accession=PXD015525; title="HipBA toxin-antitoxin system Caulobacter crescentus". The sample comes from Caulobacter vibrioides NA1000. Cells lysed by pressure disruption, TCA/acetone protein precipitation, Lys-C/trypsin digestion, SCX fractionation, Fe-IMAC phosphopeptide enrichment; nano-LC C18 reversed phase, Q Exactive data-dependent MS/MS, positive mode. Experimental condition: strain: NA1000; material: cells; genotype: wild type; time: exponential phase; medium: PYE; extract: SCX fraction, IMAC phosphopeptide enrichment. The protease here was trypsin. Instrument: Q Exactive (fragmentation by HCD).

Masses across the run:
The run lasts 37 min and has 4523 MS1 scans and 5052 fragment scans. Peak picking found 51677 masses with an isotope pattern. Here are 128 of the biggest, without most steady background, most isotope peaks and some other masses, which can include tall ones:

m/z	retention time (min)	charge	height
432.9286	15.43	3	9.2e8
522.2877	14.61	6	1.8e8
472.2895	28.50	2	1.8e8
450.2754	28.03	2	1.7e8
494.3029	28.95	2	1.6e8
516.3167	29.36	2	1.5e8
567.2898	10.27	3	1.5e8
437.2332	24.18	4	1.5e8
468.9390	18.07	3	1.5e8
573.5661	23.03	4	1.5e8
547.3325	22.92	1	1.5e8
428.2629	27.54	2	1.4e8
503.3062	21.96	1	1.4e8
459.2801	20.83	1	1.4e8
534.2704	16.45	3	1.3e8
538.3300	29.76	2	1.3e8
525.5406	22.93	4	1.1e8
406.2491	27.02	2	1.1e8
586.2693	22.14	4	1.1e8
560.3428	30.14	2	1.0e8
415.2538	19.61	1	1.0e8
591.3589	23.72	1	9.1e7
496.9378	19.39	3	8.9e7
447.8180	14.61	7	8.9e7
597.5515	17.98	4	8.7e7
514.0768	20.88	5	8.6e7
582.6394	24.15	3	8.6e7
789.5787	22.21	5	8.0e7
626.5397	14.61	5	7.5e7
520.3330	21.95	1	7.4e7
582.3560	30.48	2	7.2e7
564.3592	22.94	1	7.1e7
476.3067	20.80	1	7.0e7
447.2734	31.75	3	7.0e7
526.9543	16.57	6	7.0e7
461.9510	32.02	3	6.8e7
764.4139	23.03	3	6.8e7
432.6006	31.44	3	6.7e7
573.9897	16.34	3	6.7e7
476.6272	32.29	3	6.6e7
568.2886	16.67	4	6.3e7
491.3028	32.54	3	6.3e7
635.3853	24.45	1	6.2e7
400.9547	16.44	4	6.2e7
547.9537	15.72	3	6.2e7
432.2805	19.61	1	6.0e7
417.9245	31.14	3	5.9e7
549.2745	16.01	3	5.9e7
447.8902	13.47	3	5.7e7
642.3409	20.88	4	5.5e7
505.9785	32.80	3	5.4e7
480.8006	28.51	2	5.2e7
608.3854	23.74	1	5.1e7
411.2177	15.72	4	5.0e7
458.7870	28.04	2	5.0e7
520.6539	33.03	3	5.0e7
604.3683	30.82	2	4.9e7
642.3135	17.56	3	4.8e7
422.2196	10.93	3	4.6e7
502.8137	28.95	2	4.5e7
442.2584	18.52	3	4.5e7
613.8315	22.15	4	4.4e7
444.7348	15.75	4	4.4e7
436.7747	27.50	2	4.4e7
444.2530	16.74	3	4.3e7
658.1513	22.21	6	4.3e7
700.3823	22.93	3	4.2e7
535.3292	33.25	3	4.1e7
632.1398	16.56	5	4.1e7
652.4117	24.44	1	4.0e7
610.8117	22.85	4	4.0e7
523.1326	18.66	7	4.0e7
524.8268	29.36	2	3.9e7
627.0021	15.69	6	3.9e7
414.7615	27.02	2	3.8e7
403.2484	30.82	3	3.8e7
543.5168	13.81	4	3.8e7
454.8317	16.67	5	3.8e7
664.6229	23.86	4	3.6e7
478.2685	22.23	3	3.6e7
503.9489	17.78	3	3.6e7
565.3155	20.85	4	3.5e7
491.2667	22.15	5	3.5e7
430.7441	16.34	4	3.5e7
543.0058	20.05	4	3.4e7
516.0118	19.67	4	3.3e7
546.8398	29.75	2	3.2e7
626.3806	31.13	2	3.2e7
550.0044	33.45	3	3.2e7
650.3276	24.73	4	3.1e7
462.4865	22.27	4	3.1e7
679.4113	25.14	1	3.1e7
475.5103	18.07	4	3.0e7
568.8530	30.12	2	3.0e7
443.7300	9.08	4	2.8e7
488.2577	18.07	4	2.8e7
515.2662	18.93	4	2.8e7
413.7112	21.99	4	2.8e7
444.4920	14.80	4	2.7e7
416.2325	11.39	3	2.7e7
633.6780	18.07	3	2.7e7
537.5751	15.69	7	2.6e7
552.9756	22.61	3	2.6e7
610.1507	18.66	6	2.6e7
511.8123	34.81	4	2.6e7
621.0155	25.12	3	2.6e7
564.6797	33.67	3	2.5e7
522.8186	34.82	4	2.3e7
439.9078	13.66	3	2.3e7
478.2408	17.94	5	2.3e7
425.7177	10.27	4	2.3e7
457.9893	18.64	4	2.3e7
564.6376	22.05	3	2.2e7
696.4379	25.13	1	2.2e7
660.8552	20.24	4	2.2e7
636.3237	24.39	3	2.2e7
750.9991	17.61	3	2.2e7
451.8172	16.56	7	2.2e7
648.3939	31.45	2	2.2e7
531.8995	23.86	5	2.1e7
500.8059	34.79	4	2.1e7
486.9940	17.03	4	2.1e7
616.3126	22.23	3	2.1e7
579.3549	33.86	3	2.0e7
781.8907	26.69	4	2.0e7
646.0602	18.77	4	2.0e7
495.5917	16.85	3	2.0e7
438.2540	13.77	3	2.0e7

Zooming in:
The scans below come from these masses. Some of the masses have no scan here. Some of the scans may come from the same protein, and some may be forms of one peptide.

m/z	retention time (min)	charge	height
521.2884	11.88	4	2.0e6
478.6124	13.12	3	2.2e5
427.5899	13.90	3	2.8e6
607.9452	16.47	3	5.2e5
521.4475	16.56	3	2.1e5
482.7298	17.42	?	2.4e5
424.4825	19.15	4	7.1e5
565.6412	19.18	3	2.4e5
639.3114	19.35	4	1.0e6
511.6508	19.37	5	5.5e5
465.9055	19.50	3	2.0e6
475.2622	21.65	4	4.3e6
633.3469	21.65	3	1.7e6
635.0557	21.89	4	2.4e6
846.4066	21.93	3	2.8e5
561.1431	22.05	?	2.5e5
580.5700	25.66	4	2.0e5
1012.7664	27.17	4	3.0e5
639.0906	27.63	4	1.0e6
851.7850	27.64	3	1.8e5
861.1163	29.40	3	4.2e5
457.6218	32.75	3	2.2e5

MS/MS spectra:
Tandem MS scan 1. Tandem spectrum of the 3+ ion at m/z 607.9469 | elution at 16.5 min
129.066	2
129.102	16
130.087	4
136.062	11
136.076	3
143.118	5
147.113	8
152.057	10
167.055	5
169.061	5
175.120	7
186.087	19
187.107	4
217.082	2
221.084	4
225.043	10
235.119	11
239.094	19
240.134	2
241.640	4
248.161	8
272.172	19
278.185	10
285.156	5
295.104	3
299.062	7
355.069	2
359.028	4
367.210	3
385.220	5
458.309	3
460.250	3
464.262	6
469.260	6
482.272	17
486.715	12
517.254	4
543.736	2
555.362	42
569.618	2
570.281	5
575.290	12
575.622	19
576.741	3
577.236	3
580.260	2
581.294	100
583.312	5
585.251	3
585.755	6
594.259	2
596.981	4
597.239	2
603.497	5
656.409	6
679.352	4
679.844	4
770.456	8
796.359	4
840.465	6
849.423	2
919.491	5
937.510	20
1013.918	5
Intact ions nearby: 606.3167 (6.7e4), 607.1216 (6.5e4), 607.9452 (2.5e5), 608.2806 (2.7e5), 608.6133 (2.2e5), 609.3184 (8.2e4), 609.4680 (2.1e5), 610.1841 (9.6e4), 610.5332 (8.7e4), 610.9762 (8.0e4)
Interpretation: CREKPENDNT[Phospho]PGILR (probable)
Peaks accounted for:
175.120	y1
278.185	y5 2+
458.309	y4
486.715	b8 2+
517.254	b4
543.736	b9 2+
555.362	y5
575.290	parent-H3PO4 3+
575.622	parent-H3PO4 3+ isotope
585.251	b10-H3PO4 2+

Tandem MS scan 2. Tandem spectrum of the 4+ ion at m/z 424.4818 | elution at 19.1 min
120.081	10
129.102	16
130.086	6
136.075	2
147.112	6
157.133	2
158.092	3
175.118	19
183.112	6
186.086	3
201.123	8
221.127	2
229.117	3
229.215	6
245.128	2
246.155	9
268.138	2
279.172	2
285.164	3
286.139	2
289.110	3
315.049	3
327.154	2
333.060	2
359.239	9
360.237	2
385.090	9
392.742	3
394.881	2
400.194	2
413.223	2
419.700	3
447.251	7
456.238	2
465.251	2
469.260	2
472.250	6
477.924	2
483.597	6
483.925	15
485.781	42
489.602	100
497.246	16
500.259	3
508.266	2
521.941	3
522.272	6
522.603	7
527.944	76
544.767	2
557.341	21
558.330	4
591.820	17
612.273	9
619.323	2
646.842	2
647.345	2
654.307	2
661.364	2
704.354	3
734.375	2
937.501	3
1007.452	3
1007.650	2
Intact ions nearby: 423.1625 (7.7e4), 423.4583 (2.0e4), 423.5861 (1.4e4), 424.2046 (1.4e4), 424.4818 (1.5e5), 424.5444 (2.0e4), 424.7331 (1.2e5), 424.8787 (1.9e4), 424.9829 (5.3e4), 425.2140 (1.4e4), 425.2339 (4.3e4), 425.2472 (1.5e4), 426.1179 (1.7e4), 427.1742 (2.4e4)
Interpretation: LDQRPDWARPATLR (confident)
Peaks accounted for:
158.092	y1-NH3
175.118	y1
201.123	a2
229.117	b2
279.172	y5 2+
285.164	internal QR
392.742	y7 2+
394.881	y10 3+
400.194	internal DQR
485.781	y8 2+
489.602	y12 3+
497.246	internal DQRP
527.944	y13 3+
557.341	y5
591.820	y10 2+
661.364	y11-NH3 2+
704.354	b12 2+

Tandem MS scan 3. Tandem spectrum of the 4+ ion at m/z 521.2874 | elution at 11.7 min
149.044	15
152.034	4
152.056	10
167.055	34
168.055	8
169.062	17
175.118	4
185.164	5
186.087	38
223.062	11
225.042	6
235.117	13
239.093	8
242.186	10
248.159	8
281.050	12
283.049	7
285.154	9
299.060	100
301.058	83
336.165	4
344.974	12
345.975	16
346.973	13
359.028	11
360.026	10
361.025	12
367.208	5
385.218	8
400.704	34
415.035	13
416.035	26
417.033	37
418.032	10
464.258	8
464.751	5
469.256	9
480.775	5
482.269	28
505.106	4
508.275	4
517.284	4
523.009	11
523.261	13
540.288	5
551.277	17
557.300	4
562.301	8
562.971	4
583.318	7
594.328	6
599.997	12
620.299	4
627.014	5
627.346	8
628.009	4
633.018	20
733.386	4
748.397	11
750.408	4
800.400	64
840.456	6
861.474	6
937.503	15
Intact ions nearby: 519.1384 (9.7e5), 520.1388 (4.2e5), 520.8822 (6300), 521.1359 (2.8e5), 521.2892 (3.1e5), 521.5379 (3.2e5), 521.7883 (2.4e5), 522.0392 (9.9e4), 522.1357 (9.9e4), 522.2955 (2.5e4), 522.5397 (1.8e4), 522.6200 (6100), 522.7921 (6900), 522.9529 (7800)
Interpretation: KREVAFGPDTLTALFSTTK (possible)
Peaks accounted for:
248.159	y2
551.277	b10 2+
583.318	y5
750.408	b14 2+

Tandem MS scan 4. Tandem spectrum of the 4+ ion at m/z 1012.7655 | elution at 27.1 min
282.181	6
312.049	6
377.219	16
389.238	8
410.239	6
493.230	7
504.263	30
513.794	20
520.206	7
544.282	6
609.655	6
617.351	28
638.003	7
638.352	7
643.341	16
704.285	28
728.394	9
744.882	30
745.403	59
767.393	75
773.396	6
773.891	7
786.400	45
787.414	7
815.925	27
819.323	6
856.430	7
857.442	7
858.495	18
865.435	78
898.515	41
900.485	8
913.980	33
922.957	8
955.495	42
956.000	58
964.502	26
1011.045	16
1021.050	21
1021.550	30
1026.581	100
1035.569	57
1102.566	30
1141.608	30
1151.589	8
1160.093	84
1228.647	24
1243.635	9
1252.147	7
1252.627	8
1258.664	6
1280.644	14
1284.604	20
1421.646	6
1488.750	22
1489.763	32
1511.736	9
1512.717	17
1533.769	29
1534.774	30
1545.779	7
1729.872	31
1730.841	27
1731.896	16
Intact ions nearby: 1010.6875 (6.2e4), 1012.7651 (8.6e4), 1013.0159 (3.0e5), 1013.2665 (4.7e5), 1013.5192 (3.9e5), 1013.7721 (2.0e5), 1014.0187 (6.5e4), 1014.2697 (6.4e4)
Interpretation: VPFREVAVHPSANEPPVTIYDPSGPYSDPAIQIDIEK (confident)
Peaks accounted for:
282.181	internal PAI
389.238	y3
410.239	internal PAIQ
493.230	internal TIYD
504.263	y4
513.794	y9 2+
544.282	b15 3+
609.655	b17 3+
617.351	y5
638.352	internal PAIQID
643.341	b18 3+
728.394	y6-NH3
744.882	y13 2+
745.403	y6
767.393	b14 2+
773.396	y14 2+
773.891	y14 2+ isotope
815.925	b15 2+
856.430	y16-H2O 2+
858.495	y7
865.435	y16 2+
898.515	b8
913.980	b17 2+
922.957	y17 2+
955.495	b18-H2O 2+
956.000	b18-NH3 2+
964.502	b18 2+
1021.050	b19 2+
1021.550	b19 2+ isotope
1026.581	y9
1035.569	b9
1102.566	b20 2+
1141.608	y10
1151.589	b21-NH3 2+
1160.093	b21 2+
1228.647	y11
1243.635	b23-NH3 2+
1252.147	b23 2+
1280.644	b24 2+
1488.750	y13
1489.763	y13 isotope
1511.736	b28 2+
1533.769	b14
1534.774	b14 isotope
1545.779	y14
1729.872	y16

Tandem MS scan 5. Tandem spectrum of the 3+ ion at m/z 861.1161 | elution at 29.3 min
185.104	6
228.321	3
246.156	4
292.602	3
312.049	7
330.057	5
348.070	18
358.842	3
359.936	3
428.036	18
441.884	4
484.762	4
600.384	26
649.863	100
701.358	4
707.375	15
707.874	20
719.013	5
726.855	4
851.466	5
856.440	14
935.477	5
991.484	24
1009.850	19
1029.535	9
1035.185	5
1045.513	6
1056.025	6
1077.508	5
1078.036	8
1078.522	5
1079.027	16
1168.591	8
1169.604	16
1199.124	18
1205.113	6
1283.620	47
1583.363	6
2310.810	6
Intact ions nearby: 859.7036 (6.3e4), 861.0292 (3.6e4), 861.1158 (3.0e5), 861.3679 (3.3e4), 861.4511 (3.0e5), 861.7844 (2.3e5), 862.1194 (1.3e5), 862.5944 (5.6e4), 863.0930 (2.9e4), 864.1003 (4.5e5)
Interpretation: [Formyl]-RPGSVGSTGLIDDLRQEGDQIIAR (possible)
Peaks accounted for:
185.104	b1
246.156	y2
600.384	y5
649.863	y11 2+
707.375	y12 2+
707.874	y12 2+ isotope
991.484	b19 2+
1029.535	y9
1168.591	b12
1199.124	y23 2+
1283.620	b13

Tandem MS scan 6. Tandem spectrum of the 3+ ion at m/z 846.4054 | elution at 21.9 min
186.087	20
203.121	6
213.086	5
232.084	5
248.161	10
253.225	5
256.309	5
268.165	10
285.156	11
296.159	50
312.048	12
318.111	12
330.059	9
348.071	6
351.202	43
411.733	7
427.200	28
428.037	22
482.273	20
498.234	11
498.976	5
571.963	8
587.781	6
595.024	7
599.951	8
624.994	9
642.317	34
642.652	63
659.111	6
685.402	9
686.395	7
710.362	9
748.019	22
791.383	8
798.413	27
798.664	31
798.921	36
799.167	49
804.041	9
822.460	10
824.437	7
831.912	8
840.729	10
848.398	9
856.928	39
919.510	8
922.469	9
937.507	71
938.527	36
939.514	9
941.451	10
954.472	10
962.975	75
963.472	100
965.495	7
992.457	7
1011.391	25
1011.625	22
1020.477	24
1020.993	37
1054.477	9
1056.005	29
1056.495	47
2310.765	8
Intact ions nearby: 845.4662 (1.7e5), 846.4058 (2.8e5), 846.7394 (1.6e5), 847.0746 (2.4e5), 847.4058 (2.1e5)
Interpretation: [Gln->pyro-Glu]-QAIMADPDWRGGAYAEHGVRPEK (probable)
Peaks accounted for:
186.087	internal GGA
268.165	a3
296.159	b3
318.111	internal MAD
411.733	y7 2+
427.200	b4
482.273	internal VRPE
498.234	b5
685.402	y6
748.019	y20 3+
822.460	y7
840.729	parent-NH3 3+
856.928	y15 2+
954.472	y17-NH3 2+
962.975	y17 2+
963.472	y17 2+ isotope
1020.477	y18 2+
1056.005	y19 2+

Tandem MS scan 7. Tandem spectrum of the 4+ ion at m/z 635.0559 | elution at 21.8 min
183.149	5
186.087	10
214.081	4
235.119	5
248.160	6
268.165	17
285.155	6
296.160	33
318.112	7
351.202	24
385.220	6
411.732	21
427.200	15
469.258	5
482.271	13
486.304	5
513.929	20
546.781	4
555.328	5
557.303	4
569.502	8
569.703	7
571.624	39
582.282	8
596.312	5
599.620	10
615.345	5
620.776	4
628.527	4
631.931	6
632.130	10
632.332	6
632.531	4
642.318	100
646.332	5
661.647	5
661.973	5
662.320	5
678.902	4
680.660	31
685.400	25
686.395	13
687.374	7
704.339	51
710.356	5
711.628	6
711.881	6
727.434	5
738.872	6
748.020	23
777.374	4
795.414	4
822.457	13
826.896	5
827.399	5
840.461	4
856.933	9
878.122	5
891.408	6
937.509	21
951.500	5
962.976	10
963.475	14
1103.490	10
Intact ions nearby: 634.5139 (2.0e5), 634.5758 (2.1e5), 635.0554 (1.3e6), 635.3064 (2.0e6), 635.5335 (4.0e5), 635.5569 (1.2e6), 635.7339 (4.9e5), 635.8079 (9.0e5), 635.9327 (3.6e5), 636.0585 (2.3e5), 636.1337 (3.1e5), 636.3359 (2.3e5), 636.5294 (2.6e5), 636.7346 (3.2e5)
The same neutral mass as scan 6, in a different charge state and at about the same time. Recurring here: that scan's b3, b4, y6, y7, y7 2+, y15 2+, y17 2+ and y20 3+.
Interpretation: [Gln->pyro-Glu]-QAIMADPDWRGGAYAEHGVRPEK (probable)
Peaks accounted for:
186.087	internal GGA
268.165	a3
296.160	b3
318.112	internal MAD
411.732	y7 2+
427.200	b4
482.271	internal VRPE
571.624	y15 3+
642.318	y17 3+
680.660	y18 3+
685.400	y6
704.339	y19 3+
748.020	y20 3+
822.457	y7
856.933	y15 2+
951.500	y8
962.976	y17 2+
963.475	y17 2+ isotope

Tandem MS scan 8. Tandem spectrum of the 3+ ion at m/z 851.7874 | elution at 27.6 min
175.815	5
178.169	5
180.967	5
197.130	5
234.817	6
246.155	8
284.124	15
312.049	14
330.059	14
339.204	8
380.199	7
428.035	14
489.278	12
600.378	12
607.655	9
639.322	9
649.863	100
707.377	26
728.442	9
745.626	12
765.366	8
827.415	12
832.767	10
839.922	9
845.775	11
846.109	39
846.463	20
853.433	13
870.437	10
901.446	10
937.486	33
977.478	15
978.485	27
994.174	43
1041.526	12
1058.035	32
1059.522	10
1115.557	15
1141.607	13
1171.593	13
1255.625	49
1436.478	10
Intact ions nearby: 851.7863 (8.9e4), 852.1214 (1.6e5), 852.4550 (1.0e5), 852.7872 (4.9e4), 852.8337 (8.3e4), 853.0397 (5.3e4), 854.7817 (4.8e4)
Interpretation: RPGSVGSTGLIDDLRQEGDQIIAR (possible)
Peaks accounted for:
246.155	y2
380.199	b4-H2O
600.378	y5
649.863	y11 2+
707.377	y12 2+
845.775	parent-H2O 3+
846.109	parent-NH3 3+
977.478	b19 2+
1041.526	b20 2+
1141.607	y22-H2O 2+
1255.625	b13

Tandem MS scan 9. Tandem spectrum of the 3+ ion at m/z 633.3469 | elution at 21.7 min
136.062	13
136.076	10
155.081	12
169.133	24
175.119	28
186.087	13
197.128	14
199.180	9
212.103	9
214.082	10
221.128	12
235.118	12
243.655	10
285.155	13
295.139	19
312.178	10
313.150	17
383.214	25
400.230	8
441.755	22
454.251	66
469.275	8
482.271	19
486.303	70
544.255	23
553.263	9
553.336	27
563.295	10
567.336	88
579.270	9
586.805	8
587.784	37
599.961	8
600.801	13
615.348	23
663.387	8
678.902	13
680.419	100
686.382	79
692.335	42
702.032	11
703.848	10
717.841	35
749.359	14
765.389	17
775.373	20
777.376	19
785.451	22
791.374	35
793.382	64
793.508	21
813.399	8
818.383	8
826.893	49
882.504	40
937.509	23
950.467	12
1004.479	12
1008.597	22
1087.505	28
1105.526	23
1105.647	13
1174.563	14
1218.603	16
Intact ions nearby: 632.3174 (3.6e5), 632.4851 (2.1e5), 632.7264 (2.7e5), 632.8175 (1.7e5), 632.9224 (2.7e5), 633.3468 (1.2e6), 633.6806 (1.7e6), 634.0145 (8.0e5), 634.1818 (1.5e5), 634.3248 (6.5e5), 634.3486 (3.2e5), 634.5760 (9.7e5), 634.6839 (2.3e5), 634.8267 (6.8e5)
Interpretation: SRGVYETPGGTILLAAHR (confident)
Peaks accounted for:
136.076	imm Y
155.081	internal PG
175.119	y1
212.103	internal PGG
312.178	y2
313.150	internal TPGG
383.214	y3
400.230	b4
454.251	y4
553.263	b11 2+
563.295	b5
567.336	y5
600.801	b12-H2O 2+
663.387	y6-NH3
680.419	y6
692.335	b6
765.389	a7
775.373	b7-H2O
793.382	b7
793.508	y7
1004.479	b10
1008.597	y10
1105.526	b11
1105.647	y11
1218.603	b12
Likely co-fragmented peptide: AEGREPPVNHSPYFAPVAEPTIR/4 at m/z 634.32, with y4 486.303, y5 615.348, y6 686.382, y7 785.451, y8 882.504, b9 950.467, b11 1174.563

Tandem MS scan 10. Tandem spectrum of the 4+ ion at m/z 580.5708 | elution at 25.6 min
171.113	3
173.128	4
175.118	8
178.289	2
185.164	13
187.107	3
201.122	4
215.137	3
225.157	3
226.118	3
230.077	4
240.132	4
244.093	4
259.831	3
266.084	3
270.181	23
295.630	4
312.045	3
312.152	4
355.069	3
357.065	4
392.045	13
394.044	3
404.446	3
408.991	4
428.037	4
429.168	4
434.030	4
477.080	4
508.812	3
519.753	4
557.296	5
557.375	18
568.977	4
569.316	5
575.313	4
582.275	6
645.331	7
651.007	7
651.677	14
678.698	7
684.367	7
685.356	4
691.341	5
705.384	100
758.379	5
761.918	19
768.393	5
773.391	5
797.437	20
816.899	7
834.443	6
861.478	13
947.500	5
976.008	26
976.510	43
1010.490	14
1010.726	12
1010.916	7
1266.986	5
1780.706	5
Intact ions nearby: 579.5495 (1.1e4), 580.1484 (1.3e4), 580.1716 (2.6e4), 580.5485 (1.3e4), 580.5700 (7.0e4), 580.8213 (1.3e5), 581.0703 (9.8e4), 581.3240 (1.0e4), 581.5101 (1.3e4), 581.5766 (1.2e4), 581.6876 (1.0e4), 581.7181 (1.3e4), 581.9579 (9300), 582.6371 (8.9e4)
Interpretation: VGLVGGDQALPFRHEADALVVR (probable)
Peaks accounted for:
171.113	internal GL
175.118	y1
230.077	internal GGD
244.093	internal DQ
270.181	b3
557.375	y5
651.007	y18 3+
705.384	y12 2+
797.437	y14 2+
861.478	y15 2+
947.500	y17 2+
976.008	y18 2+
976.510	y18 2+ isotope

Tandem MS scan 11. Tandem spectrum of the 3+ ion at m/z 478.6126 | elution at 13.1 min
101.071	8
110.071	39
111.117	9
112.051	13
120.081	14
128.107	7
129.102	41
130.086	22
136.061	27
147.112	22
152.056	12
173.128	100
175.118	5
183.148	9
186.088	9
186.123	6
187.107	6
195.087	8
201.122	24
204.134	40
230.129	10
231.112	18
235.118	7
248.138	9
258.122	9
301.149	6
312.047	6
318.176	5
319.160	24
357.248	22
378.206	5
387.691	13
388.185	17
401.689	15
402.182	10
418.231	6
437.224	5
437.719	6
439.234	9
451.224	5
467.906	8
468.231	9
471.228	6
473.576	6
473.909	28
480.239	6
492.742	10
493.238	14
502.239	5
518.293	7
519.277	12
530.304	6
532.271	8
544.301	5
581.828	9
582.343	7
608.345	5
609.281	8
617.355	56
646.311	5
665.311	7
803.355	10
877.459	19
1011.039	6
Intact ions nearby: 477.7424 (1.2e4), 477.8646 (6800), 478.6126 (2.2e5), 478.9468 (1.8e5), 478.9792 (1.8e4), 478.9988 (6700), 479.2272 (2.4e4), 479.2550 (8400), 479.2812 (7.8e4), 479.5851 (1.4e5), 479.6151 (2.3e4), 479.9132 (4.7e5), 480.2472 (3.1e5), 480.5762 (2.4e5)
Interpretation: SIAASARPVSHPLK (probable)
Peaks accounted for:
110.071	imm H
129.102	y1-H2O
130.086	y1-NH3
147.112	y1
173.128	a2
201.122	b2
301.149	internal AASA
357.248	y3
608.345	y12-H2O 2+
617.355	y12 2+

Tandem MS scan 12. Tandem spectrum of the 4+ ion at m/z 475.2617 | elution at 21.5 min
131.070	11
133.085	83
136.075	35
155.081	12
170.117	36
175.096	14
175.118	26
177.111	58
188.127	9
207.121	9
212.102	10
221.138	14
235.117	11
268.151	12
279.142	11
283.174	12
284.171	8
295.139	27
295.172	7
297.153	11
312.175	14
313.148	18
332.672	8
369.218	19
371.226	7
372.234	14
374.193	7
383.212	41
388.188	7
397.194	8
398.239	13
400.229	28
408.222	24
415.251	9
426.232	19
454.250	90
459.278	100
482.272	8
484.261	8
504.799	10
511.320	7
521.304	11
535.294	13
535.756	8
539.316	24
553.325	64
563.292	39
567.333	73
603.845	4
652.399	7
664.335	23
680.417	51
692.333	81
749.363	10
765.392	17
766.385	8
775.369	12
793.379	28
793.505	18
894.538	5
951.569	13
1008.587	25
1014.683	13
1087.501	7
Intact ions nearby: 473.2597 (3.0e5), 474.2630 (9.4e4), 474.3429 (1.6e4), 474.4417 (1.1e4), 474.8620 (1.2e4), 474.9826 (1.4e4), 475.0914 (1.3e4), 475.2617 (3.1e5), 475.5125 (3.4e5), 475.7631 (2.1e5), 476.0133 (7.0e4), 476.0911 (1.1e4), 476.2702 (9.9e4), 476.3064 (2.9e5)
The same neutral mass as scan 9, in a different charge state and at about the same time. Recurring here: scan 9's y1, y2, y3, y4, y5, y6, y7 and y10.
Interpretation: SRGVYETPGGTILLAAHR (confident)
Peaks accounted for:
136.075	imm Y
155.081	internal PG
175.118	y1
212.102	internal PGG
284.171	y5 2+
312.175	y2
313.148	internal TPGG
369.218	y11 3+
372.234	a4
383.212	y3
388.188	b7-H2O 2+
397.194	b7 2+
400.229	b4
426.232	internal PGGTI
454.250	y4
504.799	y10 2+
535.294	a5
539.316	internal PGGTIL
553.325	y11 2+
563.292	b5
567.333	y5
603.845	y12 2+
664.335	a6
680.417	y6
692.333	b6
775.369	b7-H2O
793.379	b7
793.505	y7
951.569	y9
1008.587	y10

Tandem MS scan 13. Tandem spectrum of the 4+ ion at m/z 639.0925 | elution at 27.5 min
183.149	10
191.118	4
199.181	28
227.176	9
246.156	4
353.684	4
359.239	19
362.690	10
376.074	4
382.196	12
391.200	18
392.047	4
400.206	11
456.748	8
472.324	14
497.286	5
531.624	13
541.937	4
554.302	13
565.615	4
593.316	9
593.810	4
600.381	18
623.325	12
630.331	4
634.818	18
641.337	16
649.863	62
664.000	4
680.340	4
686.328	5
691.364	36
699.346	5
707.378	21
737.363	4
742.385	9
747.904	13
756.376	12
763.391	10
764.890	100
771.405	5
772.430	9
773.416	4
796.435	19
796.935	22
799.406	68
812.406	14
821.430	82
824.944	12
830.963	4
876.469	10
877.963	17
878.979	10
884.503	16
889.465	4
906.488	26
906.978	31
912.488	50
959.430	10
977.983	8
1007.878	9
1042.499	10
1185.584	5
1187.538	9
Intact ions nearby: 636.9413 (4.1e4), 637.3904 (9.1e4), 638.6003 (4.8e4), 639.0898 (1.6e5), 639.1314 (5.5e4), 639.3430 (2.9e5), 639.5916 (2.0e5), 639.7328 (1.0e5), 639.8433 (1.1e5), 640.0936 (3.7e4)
Interpretation: RPGSVGSTGLIDDLRQEGDQIIAR (confident)
Peaks accounted for:
199.181	internal LI-CO
227.176	internal LI
246.156	y2
359.239	y3
362.690	b8-H2O 2+
391.200	b9-H2O 2+
400.206	b9 2+
456.748	b10 2+
472.324	y4
497.286	b5
554.302	b6
593.316	y10 2+
600.381	y5
623.325	b7-H2O
641.337	b7
649.863	y11 2+
707.378	y12 2+
742.385	b8
756.376	y13-NH3 2+
764.890	y13 2+
771.405	a9
772.430	y7
799.406	b9
821.430	y14 2+
877.963	y15 2+
906.488	y16 2+
912.488	b10

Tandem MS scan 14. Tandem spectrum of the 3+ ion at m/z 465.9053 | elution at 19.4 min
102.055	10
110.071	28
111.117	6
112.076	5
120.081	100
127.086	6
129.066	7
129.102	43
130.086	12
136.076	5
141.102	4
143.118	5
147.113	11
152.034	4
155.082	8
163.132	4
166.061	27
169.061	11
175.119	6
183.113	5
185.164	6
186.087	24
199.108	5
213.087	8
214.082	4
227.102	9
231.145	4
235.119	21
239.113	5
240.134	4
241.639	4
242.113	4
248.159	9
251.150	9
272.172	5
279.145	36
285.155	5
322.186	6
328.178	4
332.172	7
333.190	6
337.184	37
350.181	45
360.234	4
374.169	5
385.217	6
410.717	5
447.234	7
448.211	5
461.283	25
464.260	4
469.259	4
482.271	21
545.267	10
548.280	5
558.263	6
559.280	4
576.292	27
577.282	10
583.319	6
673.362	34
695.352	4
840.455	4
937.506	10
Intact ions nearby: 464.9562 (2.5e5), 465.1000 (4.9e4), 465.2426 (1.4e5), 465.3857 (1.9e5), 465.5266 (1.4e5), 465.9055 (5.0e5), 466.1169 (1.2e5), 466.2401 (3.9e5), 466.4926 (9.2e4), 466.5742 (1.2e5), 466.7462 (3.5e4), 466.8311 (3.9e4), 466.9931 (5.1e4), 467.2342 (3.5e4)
Interpretation: [Formyl]-HLAPEFPDTGRK (likely)
Peaks accounted for:
102.055	imm E
110.071	imm H
120.081	imm F
129.102	y1-H2O
130.086	y1-NH3
147.113	y1
166.061	b1
199.108	internal PE-CO
213.087	internal PD
227.102	internal PE
231.145	y4 2+
251.150	a2
279.145	b2
322.186	a3
328.178	y6-H2O 2+
332.172	b3-H2O
337.184	y6 2+
350.181	b3
360.234	y3
374.169	internal PEF
410.717	y7 2+
447.234	b4
461.283	y4
558.263	b5-H2O
559.280	y10 2+
673.362	y6

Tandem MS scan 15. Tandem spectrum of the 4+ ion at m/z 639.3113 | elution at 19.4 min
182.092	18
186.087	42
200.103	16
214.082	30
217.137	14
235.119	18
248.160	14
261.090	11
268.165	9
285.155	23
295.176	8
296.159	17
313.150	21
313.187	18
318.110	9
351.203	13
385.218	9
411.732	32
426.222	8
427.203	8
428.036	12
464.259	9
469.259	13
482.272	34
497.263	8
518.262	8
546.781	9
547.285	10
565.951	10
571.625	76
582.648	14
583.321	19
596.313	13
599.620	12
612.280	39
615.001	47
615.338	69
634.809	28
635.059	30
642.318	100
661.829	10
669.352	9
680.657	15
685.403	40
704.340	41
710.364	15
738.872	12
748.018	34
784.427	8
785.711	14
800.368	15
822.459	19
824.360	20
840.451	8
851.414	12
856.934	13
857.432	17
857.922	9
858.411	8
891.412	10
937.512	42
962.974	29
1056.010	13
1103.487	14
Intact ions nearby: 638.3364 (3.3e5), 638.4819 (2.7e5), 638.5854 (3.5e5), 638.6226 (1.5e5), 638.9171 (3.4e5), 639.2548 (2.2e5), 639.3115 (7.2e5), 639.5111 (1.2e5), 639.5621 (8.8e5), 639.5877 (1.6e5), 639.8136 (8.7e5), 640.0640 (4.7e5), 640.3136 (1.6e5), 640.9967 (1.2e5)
Compared with scan 7, this peptide measures about 17.02 Da heavier. The peaks in common include scan 7's y7 2+, y15 2+, y15 3+, y17 2+, y17 3+, y18 3+, y19 3+ and y20 3+. Moved by the same mass: that scan's b3 to 313.187.
Interpretation: QAIMADPDWRGGAYAEHGVRPEK (probable)
Peaks accounted for:
182.092	b2-H2O
186.087	internal GGA
200.103	b2
295.176	b3-H2O
296.159	b3-NH3
313.187	b3
318.110	internal MAD
411.732	y7 2+
427.203	b4-NH3
482.272	internal VRPE
571.625	y15 3+
612.280	b6-H2O
634.809	parent-H2O 4+
635.059	parent-NH3 4+
642.318	y17 3+
680.657	y18 3+
685.403	y6
704.340	y19 3+
748.018	y20 3+
785.711	y21 3+
822.459	y7
824.360	b8-H2O
856.934	y15 2+
857.432	y15 2+ isotope
962.974	y17 2+
1056.010	y19 2+

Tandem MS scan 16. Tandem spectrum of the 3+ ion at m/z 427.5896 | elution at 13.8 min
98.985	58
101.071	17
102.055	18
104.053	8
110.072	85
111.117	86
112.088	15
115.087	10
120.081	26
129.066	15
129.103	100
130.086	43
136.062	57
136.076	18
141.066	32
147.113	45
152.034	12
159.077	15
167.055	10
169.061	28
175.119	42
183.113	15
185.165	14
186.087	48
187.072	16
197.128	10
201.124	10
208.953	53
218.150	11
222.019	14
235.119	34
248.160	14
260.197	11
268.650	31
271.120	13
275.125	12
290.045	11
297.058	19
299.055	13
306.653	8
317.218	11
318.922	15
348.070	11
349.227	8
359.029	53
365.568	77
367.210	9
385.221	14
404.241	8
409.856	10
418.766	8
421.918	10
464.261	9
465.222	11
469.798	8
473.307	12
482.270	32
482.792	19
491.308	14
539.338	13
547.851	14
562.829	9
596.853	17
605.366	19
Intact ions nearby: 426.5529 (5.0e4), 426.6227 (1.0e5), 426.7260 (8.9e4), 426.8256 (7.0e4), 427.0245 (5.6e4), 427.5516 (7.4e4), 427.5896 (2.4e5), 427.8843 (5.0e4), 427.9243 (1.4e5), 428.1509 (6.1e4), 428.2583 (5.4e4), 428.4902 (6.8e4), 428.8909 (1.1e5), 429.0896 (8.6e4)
Interpretation: ADLQRPLVGRR (probable)
Peaks accounted for:
101.071	imm Q
112.088	imm R-NH3
159.077	a2
169.061	b2-H2O
175.119	y1
187.072	b2
349.227	y6 2+
365.568	y9 3+
418.766	y7-NH3 2+
421.918	parent-NH3 3+
482.792	y8-NH3 2+
491.308	y8 2+
539.338	y9-NH3 2+
547.851	y9 2+
596.853	y10-NH3 2+
605.366	y10 2+

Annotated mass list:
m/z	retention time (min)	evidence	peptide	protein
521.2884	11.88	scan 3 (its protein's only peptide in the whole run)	KREVAFGPDTLTALFSTTK (uncertain)	a variant or close relative of Beta-lactamase class C family protein (A0A0H3C4U3), if the peptide is right (rests on one peptide)
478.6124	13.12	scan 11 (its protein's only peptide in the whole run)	SIAASARPVSHPLK	Dipeptide epimerase (A0A0H3CB18) (rests on one peptide)
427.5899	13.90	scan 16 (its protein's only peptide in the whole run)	ADLQRPLVGRR	Hypoxanthine-guanine phosphoribosyltransferase (A0A0H3CA25) (rests on one peptide)
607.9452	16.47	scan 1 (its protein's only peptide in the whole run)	CREKPENDNT[Phospho]PGILR	Lysozyme inhibitor LprI-like N-terminal domain-containing protein (A0A0H3CBD6) (rests on one peptide)
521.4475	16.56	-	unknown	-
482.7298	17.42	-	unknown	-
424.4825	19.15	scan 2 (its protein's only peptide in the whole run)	LDQRPDWARPATLR	uxaC (rests on one peptide)
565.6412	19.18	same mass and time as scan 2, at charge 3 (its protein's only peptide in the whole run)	LDQRPDWARPATLR	uxaC (rests on one peptide)
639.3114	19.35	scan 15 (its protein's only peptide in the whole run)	QAIMADPDWRGGAYAEHGVRPEK	metXA (rests on one peptide)
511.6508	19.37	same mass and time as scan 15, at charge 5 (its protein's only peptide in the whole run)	QAIMADPDWRGGAYAEHGVRPEK	metXA (rests on one peptide)
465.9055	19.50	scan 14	[Formyl]-HLAPEFPDTGRK (uncertain)	thiC, if the peptide is right
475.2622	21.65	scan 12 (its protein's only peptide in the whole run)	SRGVYETPGGTILLAAHR	argG (rests on one peptide)
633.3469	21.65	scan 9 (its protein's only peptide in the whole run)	SRGVYETPGGTILLAAHR	argG (rests on one peptide)
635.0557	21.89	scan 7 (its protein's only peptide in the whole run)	[Gln->pyro-Glu]-QAIMADPDWRGGAYAEHGVRPEK	metXA (rests on one peptide)
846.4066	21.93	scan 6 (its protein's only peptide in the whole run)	[Gln->pyro-Glu]-QAIMADPDWRGGAYAEHGVRPEK	metXA (rests on one peptide)
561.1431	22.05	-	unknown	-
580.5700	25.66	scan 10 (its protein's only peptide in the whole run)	VGLVGGDQALPFRHEADALVVR	alpha-L-fucosidase (A0A0H3C6F1) (rests on one peptide)
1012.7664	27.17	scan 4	VPFREVAVHPSANEPPVTIYDPSGPYSDPAIQIDIEK	thiC
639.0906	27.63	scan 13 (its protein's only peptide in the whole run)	RPGSVGSTGLIDDLRQEGDQIIAR	Uncharacterized protein (A0A0H3CFW6) (rests on one peptide)
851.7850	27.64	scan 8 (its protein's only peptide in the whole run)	RPGSVGSTGLIDDLRQEGDQIIAR (uncertain)	Uncharacterized protein (A0A0H3CFW6), if the peptide is right (rests on one peptide)
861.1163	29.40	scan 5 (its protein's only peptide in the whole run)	[Formyl]-RPGSVGSTGLIDDLRQEGDQIIAR (only a guess)	Uncharacterized protein (A0A0H3CFW6), if the peptide is right (rests on one peptide)
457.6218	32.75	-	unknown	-